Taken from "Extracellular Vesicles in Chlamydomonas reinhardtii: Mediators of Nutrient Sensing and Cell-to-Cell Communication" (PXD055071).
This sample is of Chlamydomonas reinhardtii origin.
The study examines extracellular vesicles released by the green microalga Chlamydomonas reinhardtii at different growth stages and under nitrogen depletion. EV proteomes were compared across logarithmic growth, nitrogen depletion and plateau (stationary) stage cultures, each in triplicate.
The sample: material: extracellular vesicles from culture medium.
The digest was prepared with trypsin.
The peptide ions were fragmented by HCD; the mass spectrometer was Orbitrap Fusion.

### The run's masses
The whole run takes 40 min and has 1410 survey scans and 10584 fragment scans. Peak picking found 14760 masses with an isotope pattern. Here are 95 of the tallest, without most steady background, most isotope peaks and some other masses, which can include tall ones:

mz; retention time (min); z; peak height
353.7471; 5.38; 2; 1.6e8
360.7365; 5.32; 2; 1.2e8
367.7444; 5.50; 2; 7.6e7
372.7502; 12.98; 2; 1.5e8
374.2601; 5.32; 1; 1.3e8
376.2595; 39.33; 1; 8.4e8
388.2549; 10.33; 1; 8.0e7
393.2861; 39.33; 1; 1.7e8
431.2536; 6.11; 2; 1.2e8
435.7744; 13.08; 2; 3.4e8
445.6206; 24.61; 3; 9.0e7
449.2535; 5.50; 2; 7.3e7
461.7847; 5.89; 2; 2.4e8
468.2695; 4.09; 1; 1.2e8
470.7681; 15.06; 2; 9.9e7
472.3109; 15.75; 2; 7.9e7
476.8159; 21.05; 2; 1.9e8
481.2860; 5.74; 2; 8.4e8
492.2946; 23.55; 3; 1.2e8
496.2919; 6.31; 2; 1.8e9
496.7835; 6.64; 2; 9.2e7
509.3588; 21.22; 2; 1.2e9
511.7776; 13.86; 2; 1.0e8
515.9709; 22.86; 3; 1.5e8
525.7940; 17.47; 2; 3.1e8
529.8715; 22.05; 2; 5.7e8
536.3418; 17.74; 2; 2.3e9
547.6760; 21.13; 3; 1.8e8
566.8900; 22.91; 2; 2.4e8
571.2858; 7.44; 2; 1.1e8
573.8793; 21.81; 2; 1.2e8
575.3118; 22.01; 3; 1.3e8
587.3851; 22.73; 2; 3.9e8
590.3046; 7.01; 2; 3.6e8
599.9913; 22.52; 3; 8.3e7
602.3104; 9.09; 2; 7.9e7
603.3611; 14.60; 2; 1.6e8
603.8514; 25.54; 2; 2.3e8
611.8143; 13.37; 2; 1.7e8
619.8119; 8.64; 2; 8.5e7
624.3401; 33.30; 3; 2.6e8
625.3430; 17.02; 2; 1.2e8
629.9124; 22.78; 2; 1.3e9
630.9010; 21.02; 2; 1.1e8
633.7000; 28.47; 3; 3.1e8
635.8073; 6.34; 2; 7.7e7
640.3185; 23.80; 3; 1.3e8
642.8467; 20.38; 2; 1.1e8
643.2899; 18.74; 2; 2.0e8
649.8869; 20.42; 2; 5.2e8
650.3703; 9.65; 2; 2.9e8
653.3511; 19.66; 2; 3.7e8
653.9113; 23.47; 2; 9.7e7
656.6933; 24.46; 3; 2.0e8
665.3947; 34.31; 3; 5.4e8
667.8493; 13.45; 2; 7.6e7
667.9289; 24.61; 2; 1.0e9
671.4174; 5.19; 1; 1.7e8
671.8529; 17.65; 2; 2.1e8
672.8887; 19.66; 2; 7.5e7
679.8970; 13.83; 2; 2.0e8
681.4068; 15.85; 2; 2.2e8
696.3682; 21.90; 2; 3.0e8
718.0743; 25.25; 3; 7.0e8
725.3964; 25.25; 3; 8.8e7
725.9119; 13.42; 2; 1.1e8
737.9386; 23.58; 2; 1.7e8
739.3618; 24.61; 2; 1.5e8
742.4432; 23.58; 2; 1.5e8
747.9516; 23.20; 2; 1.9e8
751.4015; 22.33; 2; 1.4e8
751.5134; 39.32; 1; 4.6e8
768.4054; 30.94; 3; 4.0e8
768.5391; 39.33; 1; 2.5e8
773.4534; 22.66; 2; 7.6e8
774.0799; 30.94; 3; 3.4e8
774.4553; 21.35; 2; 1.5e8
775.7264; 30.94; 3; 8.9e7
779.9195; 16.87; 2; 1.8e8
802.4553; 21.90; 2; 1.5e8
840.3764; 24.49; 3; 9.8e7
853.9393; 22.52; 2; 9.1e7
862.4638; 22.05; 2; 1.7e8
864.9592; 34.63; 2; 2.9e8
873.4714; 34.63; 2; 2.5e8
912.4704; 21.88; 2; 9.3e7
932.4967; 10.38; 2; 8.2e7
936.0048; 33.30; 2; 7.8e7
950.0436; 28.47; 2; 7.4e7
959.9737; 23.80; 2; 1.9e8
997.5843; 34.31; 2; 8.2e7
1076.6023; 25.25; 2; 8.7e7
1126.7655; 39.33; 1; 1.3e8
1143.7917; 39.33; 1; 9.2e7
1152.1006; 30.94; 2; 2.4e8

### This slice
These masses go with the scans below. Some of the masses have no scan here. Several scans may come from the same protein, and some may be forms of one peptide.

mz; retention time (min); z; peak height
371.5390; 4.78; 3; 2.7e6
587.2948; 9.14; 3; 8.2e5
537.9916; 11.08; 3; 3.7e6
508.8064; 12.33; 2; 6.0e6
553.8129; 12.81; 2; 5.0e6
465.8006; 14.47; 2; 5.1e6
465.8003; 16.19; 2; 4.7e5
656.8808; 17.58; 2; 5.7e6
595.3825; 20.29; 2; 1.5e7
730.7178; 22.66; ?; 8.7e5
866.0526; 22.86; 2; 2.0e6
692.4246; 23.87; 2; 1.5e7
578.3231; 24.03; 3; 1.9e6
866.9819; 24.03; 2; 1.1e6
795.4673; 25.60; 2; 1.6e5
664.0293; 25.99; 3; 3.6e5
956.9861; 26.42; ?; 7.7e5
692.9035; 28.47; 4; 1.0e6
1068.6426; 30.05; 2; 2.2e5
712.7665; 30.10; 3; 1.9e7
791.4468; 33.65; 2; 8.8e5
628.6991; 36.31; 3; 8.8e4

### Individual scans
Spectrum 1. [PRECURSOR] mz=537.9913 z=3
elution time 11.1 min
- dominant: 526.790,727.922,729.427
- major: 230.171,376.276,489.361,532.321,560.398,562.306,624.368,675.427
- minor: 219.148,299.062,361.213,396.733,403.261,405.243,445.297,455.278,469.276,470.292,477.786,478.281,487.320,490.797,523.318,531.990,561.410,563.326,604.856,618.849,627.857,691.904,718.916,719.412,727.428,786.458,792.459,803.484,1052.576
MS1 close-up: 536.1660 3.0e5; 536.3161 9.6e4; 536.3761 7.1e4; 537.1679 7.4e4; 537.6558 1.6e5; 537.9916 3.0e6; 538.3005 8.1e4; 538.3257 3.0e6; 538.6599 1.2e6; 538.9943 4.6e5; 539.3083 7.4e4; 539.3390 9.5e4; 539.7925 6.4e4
What each peak is:
* 376.276 = y1
* 489.361 = y2
* 560.398 = y3
* 675.427 = y4
* 803.484 = y5
* 563.326 = y9²⁺
* 487.320 = b2
* 405.243 = b6²⁺
* 469.276 = b7²⁺
* 1052.576 = b8
* 526.790 = b8²⁺
* 562.306 = b9²⁺
* 618.849 = b10²⁺
* 786.458 = y5-NH3
* 470.292 = b2-NH3
* 624.368 = b4-NH3
* 361.213 = b5-NH3²⁺
* 792.459 = b6-NH3
* 396.733 = b6-NH3²⁺
* 531.990 = precursor-H2O³⁺
* 532.321 = precursor-NH3³⁺
* 230.171 = tag ion
Best hit: (tmt)-TRPGPAQDAIK(tmt) - confident

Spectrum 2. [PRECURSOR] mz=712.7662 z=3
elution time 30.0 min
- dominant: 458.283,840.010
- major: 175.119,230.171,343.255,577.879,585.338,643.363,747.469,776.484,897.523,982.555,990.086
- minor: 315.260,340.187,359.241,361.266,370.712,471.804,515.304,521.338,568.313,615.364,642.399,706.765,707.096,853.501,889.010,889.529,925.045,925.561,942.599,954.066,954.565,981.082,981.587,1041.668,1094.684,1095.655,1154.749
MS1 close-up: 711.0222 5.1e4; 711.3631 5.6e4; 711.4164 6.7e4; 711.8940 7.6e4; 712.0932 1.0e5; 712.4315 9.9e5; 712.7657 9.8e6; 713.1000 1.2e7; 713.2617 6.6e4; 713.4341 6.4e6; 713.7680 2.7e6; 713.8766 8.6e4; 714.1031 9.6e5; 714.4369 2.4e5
What each peak is:
* 175.119 = y1
* 359.241 = y3
* 585.338 = y5
* 942.599 = y6
* 471.804 = y6²⁺
* 1041.668 = y7
* 521.338 = y7²⁺
* 1154.749 = y8
* 577.879 = y8²⁺
* 642.399 = y9²⁺
* 747.469 = y11²⁺
* 840.010 = y13²⁺
* 897.523 = y14²⁺
* 343.255 = b1
* 458.283 = b2
* 515.304 = b3
* 643.363 = b4
* 853.501 = b6
* 776.484 = b10²⁺
* 889.529 = b12²⁺
* 925.045 = b13²⁺
* 981.587 = b14²⁺
* 568.313 = y5-NH3
* 889.010 = y14-NH3²⁺
* 315.260 = a1
* 706.765 = precursor-H2O³⁺
* 707.096 = precursor-NH3³⁺
* 340.187 = PLE internal
* 230.171 = tag ion
Best hit: (tmt)-LN(deam)GQPLELVK(tmt)PEALR - confident

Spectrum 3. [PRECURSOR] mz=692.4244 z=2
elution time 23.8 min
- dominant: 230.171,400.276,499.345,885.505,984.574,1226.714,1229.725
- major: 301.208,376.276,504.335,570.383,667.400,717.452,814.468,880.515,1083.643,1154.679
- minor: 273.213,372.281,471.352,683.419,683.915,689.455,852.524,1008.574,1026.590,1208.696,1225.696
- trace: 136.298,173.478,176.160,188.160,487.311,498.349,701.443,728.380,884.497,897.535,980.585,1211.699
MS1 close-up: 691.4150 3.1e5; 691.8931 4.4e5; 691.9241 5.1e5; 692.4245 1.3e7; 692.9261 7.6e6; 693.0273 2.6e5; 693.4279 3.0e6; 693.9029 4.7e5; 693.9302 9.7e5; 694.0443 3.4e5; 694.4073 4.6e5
What each peak is:
* 376.276 = y1
* 504.335 = y2
* 667.400 = y3
* 814.468 = y4
* 885.505 = y5
* 984.574 = y6
* 1083.643 = y7
* 301.208 = b1
* 400.276 = b2
* 499.345 = b3
* 570.383 = b4
* 717.452 = b5
* 880.515 = b6
* 1008.574 = b7
* 487.311 = y2-NH3
* 273.213 = a1
* 372.281 = a2
* 471.352 = a3
* 689.455 = a5
* 852.524 = a6
* 980.585 = a7
* 683.419 = precursor-H2O²⁺
* 683.915 = precursor-NH3²⁺
* 230.171 = tag ion
Best hit: (tmt)-AVVAFYQK(tmt) - confident

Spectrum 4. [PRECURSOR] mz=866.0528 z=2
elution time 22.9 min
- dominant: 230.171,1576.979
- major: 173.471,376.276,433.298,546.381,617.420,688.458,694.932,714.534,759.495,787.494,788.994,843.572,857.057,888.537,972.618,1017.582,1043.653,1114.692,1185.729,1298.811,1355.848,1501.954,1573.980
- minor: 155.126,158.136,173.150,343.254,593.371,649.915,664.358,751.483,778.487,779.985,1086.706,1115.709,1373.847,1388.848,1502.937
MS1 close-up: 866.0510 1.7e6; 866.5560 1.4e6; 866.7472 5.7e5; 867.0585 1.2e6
What each peak is: no assignments
Best hit: none found

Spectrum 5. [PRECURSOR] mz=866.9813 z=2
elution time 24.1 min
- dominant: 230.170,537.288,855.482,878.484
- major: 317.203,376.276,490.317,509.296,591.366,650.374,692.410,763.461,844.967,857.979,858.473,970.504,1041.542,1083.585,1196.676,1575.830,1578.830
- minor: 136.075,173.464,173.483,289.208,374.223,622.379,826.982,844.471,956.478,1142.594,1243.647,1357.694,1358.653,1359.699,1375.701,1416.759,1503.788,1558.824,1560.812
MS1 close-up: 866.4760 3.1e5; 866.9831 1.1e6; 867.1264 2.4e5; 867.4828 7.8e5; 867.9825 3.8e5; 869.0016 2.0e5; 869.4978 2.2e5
What each peak is:
* 376.276 = y1
* 490.317 = y2
* 591.366 = y3
* 692.410 = y4
* 855.482 = y5
* 970.504 = y6
* 1083.585 = y7
* 1196.676 = y8
* 1416.759 = y10
* 317.203 = b1
* 374.223 = b2
* 537.288 = b3
* 650.374 = b4
* 763.461 = b5
* 878.484 = b6
* 1041.542 = b7
* 1142.594 = b8
* 1243.647 = b9
* 1357.694 = b10
* 289.208 = a1
* 509.296 = a3
* 622.379 = a4
* 857.979 = precursor-H2O²⁺
* 858.473 = precursor-NH3²⁺
* 136.075 = immonium Y
* 230.170 = tag ion
Best hit: (tmt)-SGYILDYTTNK(tmt) - confident

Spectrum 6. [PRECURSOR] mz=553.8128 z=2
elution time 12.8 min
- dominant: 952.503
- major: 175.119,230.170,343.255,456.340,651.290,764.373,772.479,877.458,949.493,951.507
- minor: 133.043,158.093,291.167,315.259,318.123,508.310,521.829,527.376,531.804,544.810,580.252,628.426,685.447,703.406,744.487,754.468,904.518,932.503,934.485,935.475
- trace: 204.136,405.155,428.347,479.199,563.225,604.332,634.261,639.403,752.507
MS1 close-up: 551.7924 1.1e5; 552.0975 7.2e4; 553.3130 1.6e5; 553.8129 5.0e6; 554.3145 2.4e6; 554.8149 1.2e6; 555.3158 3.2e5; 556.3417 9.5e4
What each peak is:
* 175.119 = y1
* 479.199 = y4
* 580.252 = y5
* 651.290 = y6
* 764.373 = y7
* 343.255 = b1
* 456.340 = b2
* 527.376 = b3
* 628.426 = b4
* 685.447 = b5
* 772.479 = b6
* 932.503 = b7
* 158.093 = y1-NH3
* 318.123 = y2-NH3
* 405.155 = y3-NH3
* 563.225 = y5-NH3
* 634.261 = y6-NH3
* 754.468 = b6-H2O
* 315.259 = a1
* 428.347 = a2
* 744.487 = a6
* 904.518 = a7
* 544.810 = precursor-H2O²⁺
* 133.043 = immonium C(cam)
* 230.170 = tag ion
Best hit: (tmt)-LIATGSC(cam)R - confident

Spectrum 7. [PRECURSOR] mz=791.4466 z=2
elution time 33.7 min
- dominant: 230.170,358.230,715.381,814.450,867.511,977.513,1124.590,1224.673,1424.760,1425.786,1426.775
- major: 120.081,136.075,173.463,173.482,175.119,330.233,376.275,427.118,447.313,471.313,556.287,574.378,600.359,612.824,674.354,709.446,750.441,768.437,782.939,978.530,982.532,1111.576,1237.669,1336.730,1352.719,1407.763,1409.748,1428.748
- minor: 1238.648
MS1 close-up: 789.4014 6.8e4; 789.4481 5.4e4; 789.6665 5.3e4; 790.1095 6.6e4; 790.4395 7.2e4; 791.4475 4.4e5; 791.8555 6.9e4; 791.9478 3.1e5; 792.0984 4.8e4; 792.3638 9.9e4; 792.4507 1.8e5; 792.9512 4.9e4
What each peak is:
* 175.119 = y1
* 768.437 = y6
* 867.511 = y7
* 982.532 = y8
* 1111.576 = y9
* 556.287 = y9²⁺
* 1224.673 = y10
* 612.824 = y10²⁺
* 358.230 = b1
* 471.313 = b2
* 600.359 = b3
* 715.381 = b4
* 814.450 = b5
* 977.513 = b6
* 1124.590 = b7
* 1237.669 = b8
* 1336.730 = b9
* 1407.763 = b10
* 330.233 = a1
* 782.939 = precursor-NH3²⁺
* 120.081 = immonium F
* 136.075 = immonium Y
* 230.170 = tag ion
Best hit: (tmt)-QLEDVYFLVAR - confident

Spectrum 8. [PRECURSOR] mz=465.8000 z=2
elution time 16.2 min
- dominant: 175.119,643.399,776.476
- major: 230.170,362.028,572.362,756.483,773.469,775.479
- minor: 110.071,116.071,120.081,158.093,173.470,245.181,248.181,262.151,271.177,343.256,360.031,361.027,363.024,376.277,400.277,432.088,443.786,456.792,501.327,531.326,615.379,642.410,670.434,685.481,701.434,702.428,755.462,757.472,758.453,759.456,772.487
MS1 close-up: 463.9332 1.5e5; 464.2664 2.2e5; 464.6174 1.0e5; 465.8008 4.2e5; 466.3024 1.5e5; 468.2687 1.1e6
What each peak is:
* 175.119 = y1
* 531.326 = y5
* 400.277 = b2
* 501.327 = b3
* 572.362 = b4
* 643.399 = b5
* 756.483 = b6
* 158.093 = y1-NH3
* 271.177 = y2-NH3
* 456.792 = precursor-H2O²⁺
* 230.170 = tag ion
Best hit: (tmt)-GLTAALR - likely

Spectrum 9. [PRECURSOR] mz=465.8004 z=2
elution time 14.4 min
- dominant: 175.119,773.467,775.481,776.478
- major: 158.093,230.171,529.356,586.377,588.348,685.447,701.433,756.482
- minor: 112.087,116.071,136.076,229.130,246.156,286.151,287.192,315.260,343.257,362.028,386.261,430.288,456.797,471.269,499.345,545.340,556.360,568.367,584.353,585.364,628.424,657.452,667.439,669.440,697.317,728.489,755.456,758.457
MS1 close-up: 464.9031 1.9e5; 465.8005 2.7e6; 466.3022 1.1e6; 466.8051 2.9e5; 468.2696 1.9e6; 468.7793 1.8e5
What each peak is:
* 175.119 = y1
* 246.156 = y2
* 545.340 = y5
* 287.192 = b1
* 386.261 = b2
* 499.345 = b3
* 586.377 = b4
* 685.447 = b5
* 756.482 = b6
* 158.093 = y1-NH3
* 229.130 = y2-NH3
* 568.367 = b4-H2O
* 667.439 = b5-H2O
* 657.452 = a5
* 728.489 = a6
* 456.797 = precursor-H2O²⁺
* 112.087 = immonium R-NH3
* 230.171 = tag ion
Best hit: (tmt)-GVLSVAR - probable

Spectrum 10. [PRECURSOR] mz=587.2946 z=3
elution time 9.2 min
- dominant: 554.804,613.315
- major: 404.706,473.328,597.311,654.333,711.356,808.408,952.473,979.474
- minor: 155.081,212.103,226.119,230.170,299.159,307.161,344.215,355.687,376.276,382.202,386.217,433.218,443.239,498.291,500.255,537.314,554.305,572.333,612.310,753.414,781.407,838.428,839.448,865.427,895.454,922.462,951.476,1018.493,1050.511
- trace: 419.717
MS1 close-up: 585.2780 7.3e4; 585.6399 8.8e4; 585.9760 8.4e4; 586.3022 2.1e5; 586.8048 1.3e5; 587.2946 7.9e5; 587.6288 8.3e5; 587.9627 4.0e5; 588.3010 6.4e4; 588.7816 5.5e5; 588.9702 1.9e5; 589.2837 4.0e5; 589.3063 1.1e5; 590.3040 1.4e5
What each peak is:
* 386.217 = y4
* 443.239 = y5
* 500.255 = y6
* 597.311 = y7
* 299.159 = y7²⁺
* 654.333 = y8
* 711.356 = y9
* 808.408 = y10
* 404.706 = y10²⁺
* 865.427 = y11
* 433.218 = y11²⁺
* 922.462 = y12
* 979.474 = y13
* 1050.511 = y14
* 344.215 = b2
* 498.291 = b4
* 613.315 = b5
* 781.407 = b7
* 838.428 = b8
* 895.454 = b9
* 952.473 = b10
* 753.414 = a7
* 155.081 = GP internal
* 212.103 = GPG internal
* 226.119 = PAG internal
* 230.170 = tag ion
Best hit: (tmt)-GGPGDPAGGGPGGPGGPGGR - confident

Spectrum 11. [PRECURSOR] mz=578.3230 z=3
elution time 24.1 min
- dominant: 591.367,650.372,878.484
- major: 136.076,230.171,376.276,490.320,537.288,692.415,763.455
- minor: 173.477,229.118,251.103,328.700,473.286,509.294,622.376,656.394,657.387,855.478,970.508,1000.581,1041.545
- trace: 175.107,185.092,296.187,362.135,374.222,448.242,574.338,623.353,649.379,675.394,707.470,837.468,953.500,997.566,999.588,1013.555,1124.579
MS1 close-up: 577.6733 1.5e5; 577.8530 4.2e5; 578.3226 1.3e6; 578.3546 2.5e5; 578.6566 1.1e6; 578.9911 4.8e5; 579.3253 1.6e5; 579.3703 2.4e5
Same neutral mass as scan 5, in a different charge state and at about the same time. The peaks in common include scan 5's b6, b7, y1, y2, y3, y4, y5 and y6.
What each peak is:
* 376.276 = y1
* 490.320 = y2
* 591.367 = y3
* 296.187 = y3²⁺
* 692.415 = y4
* 855.478 = y5
* 970.508 = y6
* 374.222 = b2
* 537.288 = b3
* 650.372 = b4
* 763.455 = b5
* 878.484 = b6
* 1041.545 = b7
* 574.338 = y3-NH3
* 675.394 = y4-NH3
* 837.468 = y5-H2O
* 1124.579 = b8-H2O
* 509.294 = a3
* 622.376 = a4
* 1013.555 = a7
* 229.118 = LD internal
* 136.076 = immonium Y
* 230.171 = tag ion
Best hit: (tmt)-SGYILDYTTNK(tmt) - confident

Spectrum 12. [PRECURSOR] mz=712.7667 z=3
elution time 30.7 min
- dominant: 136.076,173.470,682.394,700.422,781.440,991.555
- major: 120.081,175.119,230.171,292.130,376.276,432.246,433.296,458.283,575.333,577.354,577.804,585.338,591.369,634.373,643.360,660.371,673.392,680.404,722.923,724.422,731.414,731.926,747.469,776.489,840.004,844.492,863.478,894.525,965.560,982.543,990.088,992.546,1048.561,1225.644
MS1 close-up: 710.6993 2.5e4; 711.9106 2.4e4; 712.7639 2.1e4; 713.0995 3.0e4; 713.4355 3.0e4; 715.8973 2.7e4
What each peak is:
* 175.119 = y1
* 585.338 = y5
* 747.469 = y11²⁺
* 840.004 = y13²⁺
* 458.283 = b2
* 643.360 = b4
* 982.543 = b7
* 776.489 = b10²⁺
* 230.171 = tag ion
Best hit: (tmt)-LN(deam)GQPLELVK(tmt)PEALR - possible

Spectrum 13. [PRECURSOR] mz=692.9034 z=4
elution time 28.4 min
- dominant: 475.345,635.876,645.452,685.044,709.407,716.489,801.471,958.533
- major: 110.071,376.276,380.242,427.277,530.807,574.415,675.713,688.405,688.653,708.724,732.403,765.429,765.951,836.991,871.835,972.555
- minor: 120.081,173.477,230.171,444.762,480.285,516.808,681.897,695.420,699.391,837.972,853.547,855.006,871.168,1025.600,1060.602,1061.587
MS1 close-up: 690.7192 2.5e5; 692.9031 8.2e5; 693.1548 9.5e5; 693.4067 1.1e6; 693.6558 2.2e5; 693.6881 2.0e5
What each peak is:
* 376.276 = y1
* 475.345 = y2
* 574.415 = y3
* 645.452 = y4
* 716.489 = y5
* 853.547 = y6
* 427.277 = y6²⁺
* 1025.600 = y8
* 855.006 = y15²⁺
* 380.242 = b3²⁺
* 444.762 = b4²⁺
* 480.285 = b5²⁺
* 1060.602 = b6
* 530.807 = b6²⁺
* 635.876 = b8²⁺
* 709.407 = b9²⁺
* 765.951 = b10²⁺
* 801.471 = b11²⁺
* 836.991 = b12²⁺
* 958.533 = b15²⁺
* 685.044 = b16³⁺
* 708.724 = b17³⁺
* 732.403 = b18³⁺
* 765.429 = b19³⁺
* 688.405 = precursor-H2O⁴⁺
* 688.653 = precursor-NH3⁴⁺
* 110.071 = immonium H
* 120.081 = immonium F
* 230.171 = tag ion
Best hit: (tmt)-GK(tmt)DEATPLFLAAAGDHAAVVK(tmt) - confident

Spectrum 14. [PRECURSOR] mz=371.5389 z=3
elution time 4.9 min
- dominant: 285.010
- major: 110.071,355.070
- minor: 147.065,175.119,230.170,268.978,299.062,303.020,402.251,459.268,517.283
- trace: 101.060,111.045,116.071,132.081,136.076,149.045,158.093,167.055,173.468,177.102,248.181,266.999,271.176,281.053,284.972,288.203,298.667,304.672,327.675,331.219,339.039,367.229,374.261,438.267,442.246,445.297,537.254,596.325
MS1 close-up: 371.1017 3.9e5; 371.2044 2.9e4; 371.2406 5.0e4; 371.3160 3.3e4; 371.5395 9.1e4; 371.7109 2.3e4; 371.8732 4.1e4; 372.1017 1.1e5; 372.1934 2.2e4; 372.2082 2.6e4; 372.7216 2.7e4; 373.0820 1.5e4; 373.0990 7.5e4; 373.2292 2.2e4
What each peak is:
* 175.119 = y1
* 288.203 = y2
* 459.268 = y4
* 596.325 = y5
* 298.667 = y5²⁺
* 331.219 = b1
* 517.283 = b3
* 327.675 = b4²⁺
* 158.093 = y1-NH3
* 271.176 = y2-NH3
* 442.246 = y4-NH3
* 374.261 = a2
* 110.071 = immonium H
* 230.170 = tag ion
Best hit: (tmt)-TADHGNLR - confident

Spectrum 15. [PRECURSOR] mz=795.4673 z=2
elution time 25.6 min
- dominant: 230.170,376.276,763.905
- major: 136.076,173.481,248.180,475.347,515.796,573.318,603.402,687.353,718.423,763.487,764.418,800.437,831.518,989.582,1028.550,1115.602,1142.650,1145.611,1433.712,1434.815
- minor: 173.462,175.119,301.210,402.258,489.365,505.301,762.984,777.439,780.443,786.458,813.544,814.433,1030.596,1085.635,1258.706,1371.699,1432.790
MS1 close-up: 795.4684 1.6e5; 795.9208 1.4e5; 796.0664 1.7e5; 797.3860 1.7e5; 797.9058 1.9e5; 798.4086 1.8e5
What each peak is:
* 376.276 = y1
* 475.347 = y2
* 1085.635 = y8
* 1142.650 = y9
* 301.210 = b1
* 505.301 = b3
* 814.433 = b6
* 1115.602 = b9
* 786.458 = precursor-H2O²⁺
* 230.170 = tag ion
Best hit: (tmt)-AFGPPDTSLVK(tmt) - confident

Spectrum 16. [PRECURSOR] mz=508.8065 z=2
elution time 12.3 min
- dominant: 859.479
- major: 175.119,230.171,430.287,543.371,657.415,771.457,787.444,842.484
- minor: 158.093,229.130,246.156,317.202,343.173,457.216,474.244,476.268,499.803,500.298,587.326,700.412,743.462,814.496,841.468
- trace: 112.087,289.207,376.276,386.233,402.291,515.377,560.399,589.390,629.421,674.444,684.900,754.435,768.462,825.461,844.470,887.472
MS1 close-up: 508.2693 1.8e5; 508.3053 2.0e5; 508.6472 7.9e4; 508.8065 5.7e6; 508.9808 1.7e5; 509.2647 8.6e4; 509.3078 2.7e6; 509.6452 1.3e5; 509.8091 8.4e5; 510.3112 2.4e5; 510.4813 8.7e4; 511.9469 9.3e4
What each peak is:
* 175.119 = y1
* 246.156 = y2
* 474.244 = y4
* 587.326 = y5
* 700.412 = y6
* 317.202 = b1
* 430.287 = b2
* 543.371 = b3
* 657.415 = b4
* 771.457 = b5
* 158.093 = y1-NH3
* 229.130 = y2-NH3
* 343.173 = y3-NH3
* 457.216 = y4-NH3
* 754.435 = b5-NH3
* 825.461 = b6-NH3
* 289.207 = a1
* 402.291 = a2
* 515.377 = a3
* 629.421 = a4
* 743.462 = a5
* 499.803 = precursor-H2O²⁺
* 500.298 = precursor-NH3²⁺
* 112.087 = immonium R-NH3
* 230.171 = tag ion
Best hit: (tmt)-SLLNNAR - confident

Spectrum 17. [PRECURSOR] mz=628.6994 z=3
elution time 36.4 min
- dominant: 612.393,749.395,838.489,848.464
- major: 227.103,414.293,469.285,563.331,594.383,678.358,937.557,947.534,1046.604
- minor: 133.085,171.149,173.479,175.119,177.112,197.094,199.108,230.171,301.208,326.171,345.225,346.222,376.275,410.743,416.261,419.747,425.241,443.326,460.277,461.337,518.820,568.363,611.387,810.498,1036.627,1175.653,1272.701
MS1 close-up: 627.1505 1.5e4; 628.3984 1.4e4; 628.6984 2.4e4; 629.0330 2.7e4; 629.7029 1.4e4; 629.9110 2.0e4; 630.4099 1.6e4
What each peak is:
* 175.119 = y1
* 345.225 = y3
* 416.261 = y4
* 563.331 = y5
* 678.358 = y6
* 749.395 = y7
* 848.464 = y8
* 947.534 = y9
* 1046.604 = y10
* 1175.653 = y11
* 1272.701 = y12
* 301.208 = b1
* 414.293 = b2
* 612.393 = b4
* 838.489 = b6
* 937.557 = b7
* 1036.627 = b8
* 594.383 = b4-H2O
* 810.498 = a6
* 199.108 = PT internal
* 227.103 = PE internal
* 326.171 = PEV internal
* 425.241 = PEVV internal
* 230.171 = tag ion
Best hit: (tmt)-ALPTPEVVVADFAAVR - confident

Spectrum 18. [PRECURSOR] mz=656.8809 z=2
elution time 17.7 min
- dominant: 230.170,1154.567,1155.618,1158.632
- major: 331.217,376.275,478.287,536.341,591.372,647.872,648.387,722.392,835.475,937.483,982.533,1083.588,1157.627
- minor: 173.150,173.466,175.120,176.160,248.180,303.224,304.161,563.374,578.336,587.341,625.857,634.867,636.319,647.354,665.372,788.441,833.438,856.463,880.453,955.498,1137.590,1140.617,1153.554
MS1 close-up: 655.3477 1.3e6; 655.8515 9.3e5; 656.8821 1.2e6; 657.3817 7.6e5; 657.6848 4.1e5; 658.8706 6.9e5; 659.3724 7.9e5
What each peak is:
* 376.275 = y1
* 578.336 = y3
* 665.372 = y4
* 722.392 = y5
* 835.475 = y6
* 982.533 = y7
* 331.217 = b1
* 478.287 = b2
* 591.372 = b3
* 648.387 = b4
* 937.483 = b7
* 647.354 = y4-H2O
* 303.224 = a1
* 563.374 = a3
* 647.872 = precursor-H2O²⁺
* 230.170 = tag ion
Best hit: (tmt)-TFLGSSDK(tmt) - confident

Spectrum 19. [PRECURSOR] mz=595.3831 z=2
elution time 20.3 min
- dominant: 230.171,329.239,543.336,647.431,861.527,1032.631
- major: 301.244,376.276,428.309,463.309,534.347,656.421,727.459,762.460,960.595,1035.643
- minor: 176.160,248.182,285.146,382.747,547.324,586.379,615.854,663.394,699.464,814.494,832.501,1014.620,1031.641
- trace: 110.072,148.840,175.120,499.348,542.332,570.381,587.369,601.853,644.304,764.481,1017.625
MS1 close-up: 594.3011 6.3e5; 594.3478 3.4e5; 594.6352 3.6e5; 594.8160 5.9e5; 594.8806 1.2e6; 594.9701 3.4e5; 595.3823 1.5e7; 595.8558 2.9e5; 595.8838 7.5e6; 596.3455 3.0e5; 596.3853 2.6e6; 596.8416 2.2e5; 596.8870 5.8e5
What each peak is:
* 376.276 = y1
* 463.309 = y2
* 534.347 = y3
* 647.431 = y4
* 762.460 = y5
* 861.527 = y6
* 329.239 = b1
* 428.309 = b2
* 543.336 = b3
* 656.421 = b4
* 727.459 = b5
* 814.494 = b6
* 301.244 = a1
* 699.464 = a5
* 586.379 = precursor-H2O²⁺
* 230.171 = tag ion
Best hit: (tmt)-VVDLASK(tmt) - confident

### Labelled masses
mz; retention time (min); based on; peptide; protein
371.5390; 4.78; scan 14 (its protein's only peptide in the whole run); (tmt)-TADHGNLR; mtA4 (rests on one peptide)
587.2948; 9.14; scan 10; (tmt)-GGPGDPAGGGPGGPGGPGGR; RING-type E3 ubiquitin transferase (A0A2K3D8C4)
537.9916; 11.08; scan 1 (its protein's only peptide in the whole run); (tmt)-TRPGPAQDAIK(tmt); Charged multivesicular body protein 5 (A0A2K3D047) (rests on one peptide)
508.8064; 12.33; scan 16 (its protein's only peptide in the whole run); (tmt)-SLLNNAR; Uncharacterized protein (A8J8M5) (rests on one peptide)
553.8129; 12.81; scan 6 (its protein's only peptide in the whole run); (tmt)-LIATGSC(cam)R; Pherophorin domain-containing protein (A8IA98) (rests on one peptide)
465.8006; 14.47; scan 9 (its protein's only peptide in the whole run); (tmt)-GVLSVAR; Uncharacterized protein (A8J538) (rests on one peptide)
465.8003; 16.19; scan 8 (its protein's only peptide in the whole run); (tmt)-GLTAALR (uncertain); Glycosyl transferase 48 domain-containing protein (A0A2K3DR12), if the peptide is right (rests on one peptide)
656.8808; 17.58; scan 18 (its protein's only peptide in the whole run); (tmt)-TFLGSSDK(tmt); a variant or close relative of rpoA (rests on one peptide)
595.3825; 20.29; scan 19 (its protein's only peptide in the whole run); (tmt)-VVDLASK(tmt); RNA helicase (A8IT25) (rests on one peptide)
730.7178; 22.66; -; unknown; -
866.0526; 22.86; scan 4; unknown; -
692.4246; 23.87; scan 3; (tmt)-AVVAFYQK(tmt); Small ribosomal subunit protein uS9c (A8HSU7)
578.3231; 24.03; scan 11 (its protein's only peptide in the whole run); (tmt)-SGYILDYTTNK(tmt); Galactose oxidase-like Early set domain-containing protein (A0A2K3CR29) (rests on one peptide)
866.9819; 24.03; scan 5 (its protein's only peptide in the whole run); (tmt)-SGYILDYTTNK(tmt); Galactose oxidase-like Early set domain-containing protein (A0A2K3CR29) (rests on one peptide)
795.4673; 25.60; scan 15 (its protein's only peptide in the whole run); (tmt)-AFGPPDTSLVK(tmt); C-type lectin domain-containing protein (A0A2K3DB77) (rests on one peptide)
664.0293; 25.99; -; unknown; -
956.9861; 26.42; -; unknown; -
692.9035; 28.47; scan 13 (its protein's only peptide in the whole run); (tmt)-GK(tmt)DEATPLFLAAAGDHAAVVK(tmt); Uncharacterized protein (A0A2K3D8S7) (rests on one peptide)
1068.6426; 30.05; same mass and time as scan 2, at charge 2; (tmt)-LN(deam)GQPLELVK(tmt)PEALR; Small ribosomal subunit protein uS9c (A8HSU7)
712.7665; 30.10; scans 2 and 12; (tmt)-LN(deam)GQPLELVK(tmt)PEALR; Small ribosomal subunit protein uS9c (A8HSU7)
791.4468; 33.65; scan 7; (tmt)-QLEDVYFLVAR; RING-type E3 ubiquitin transferase (A0A2K3D8C4)
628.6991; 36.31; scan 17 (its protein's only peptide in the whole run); (tmt)-ALPTPEVVVADFAAVR; Uncharacterized protein (A0A2K3CPR2) (rests on one peptide)

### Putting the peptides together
- Scans 2 and 3: 2 peptides of Small ribosomal subunit protein uS9c (CHLRE_13g573351v5, A8HSU7). These scans cover residues 30-44 and 87-94 of its 142 residues. Scan 12 may belong here too.
- Scans 7 and 10: 2 peptides of RING-type E3 ubiquitin transferase (CHLRE_11g476250v5, A0A2K3D8C4). These scans cover residues 109-119 and 680-699 of its 1153 residues.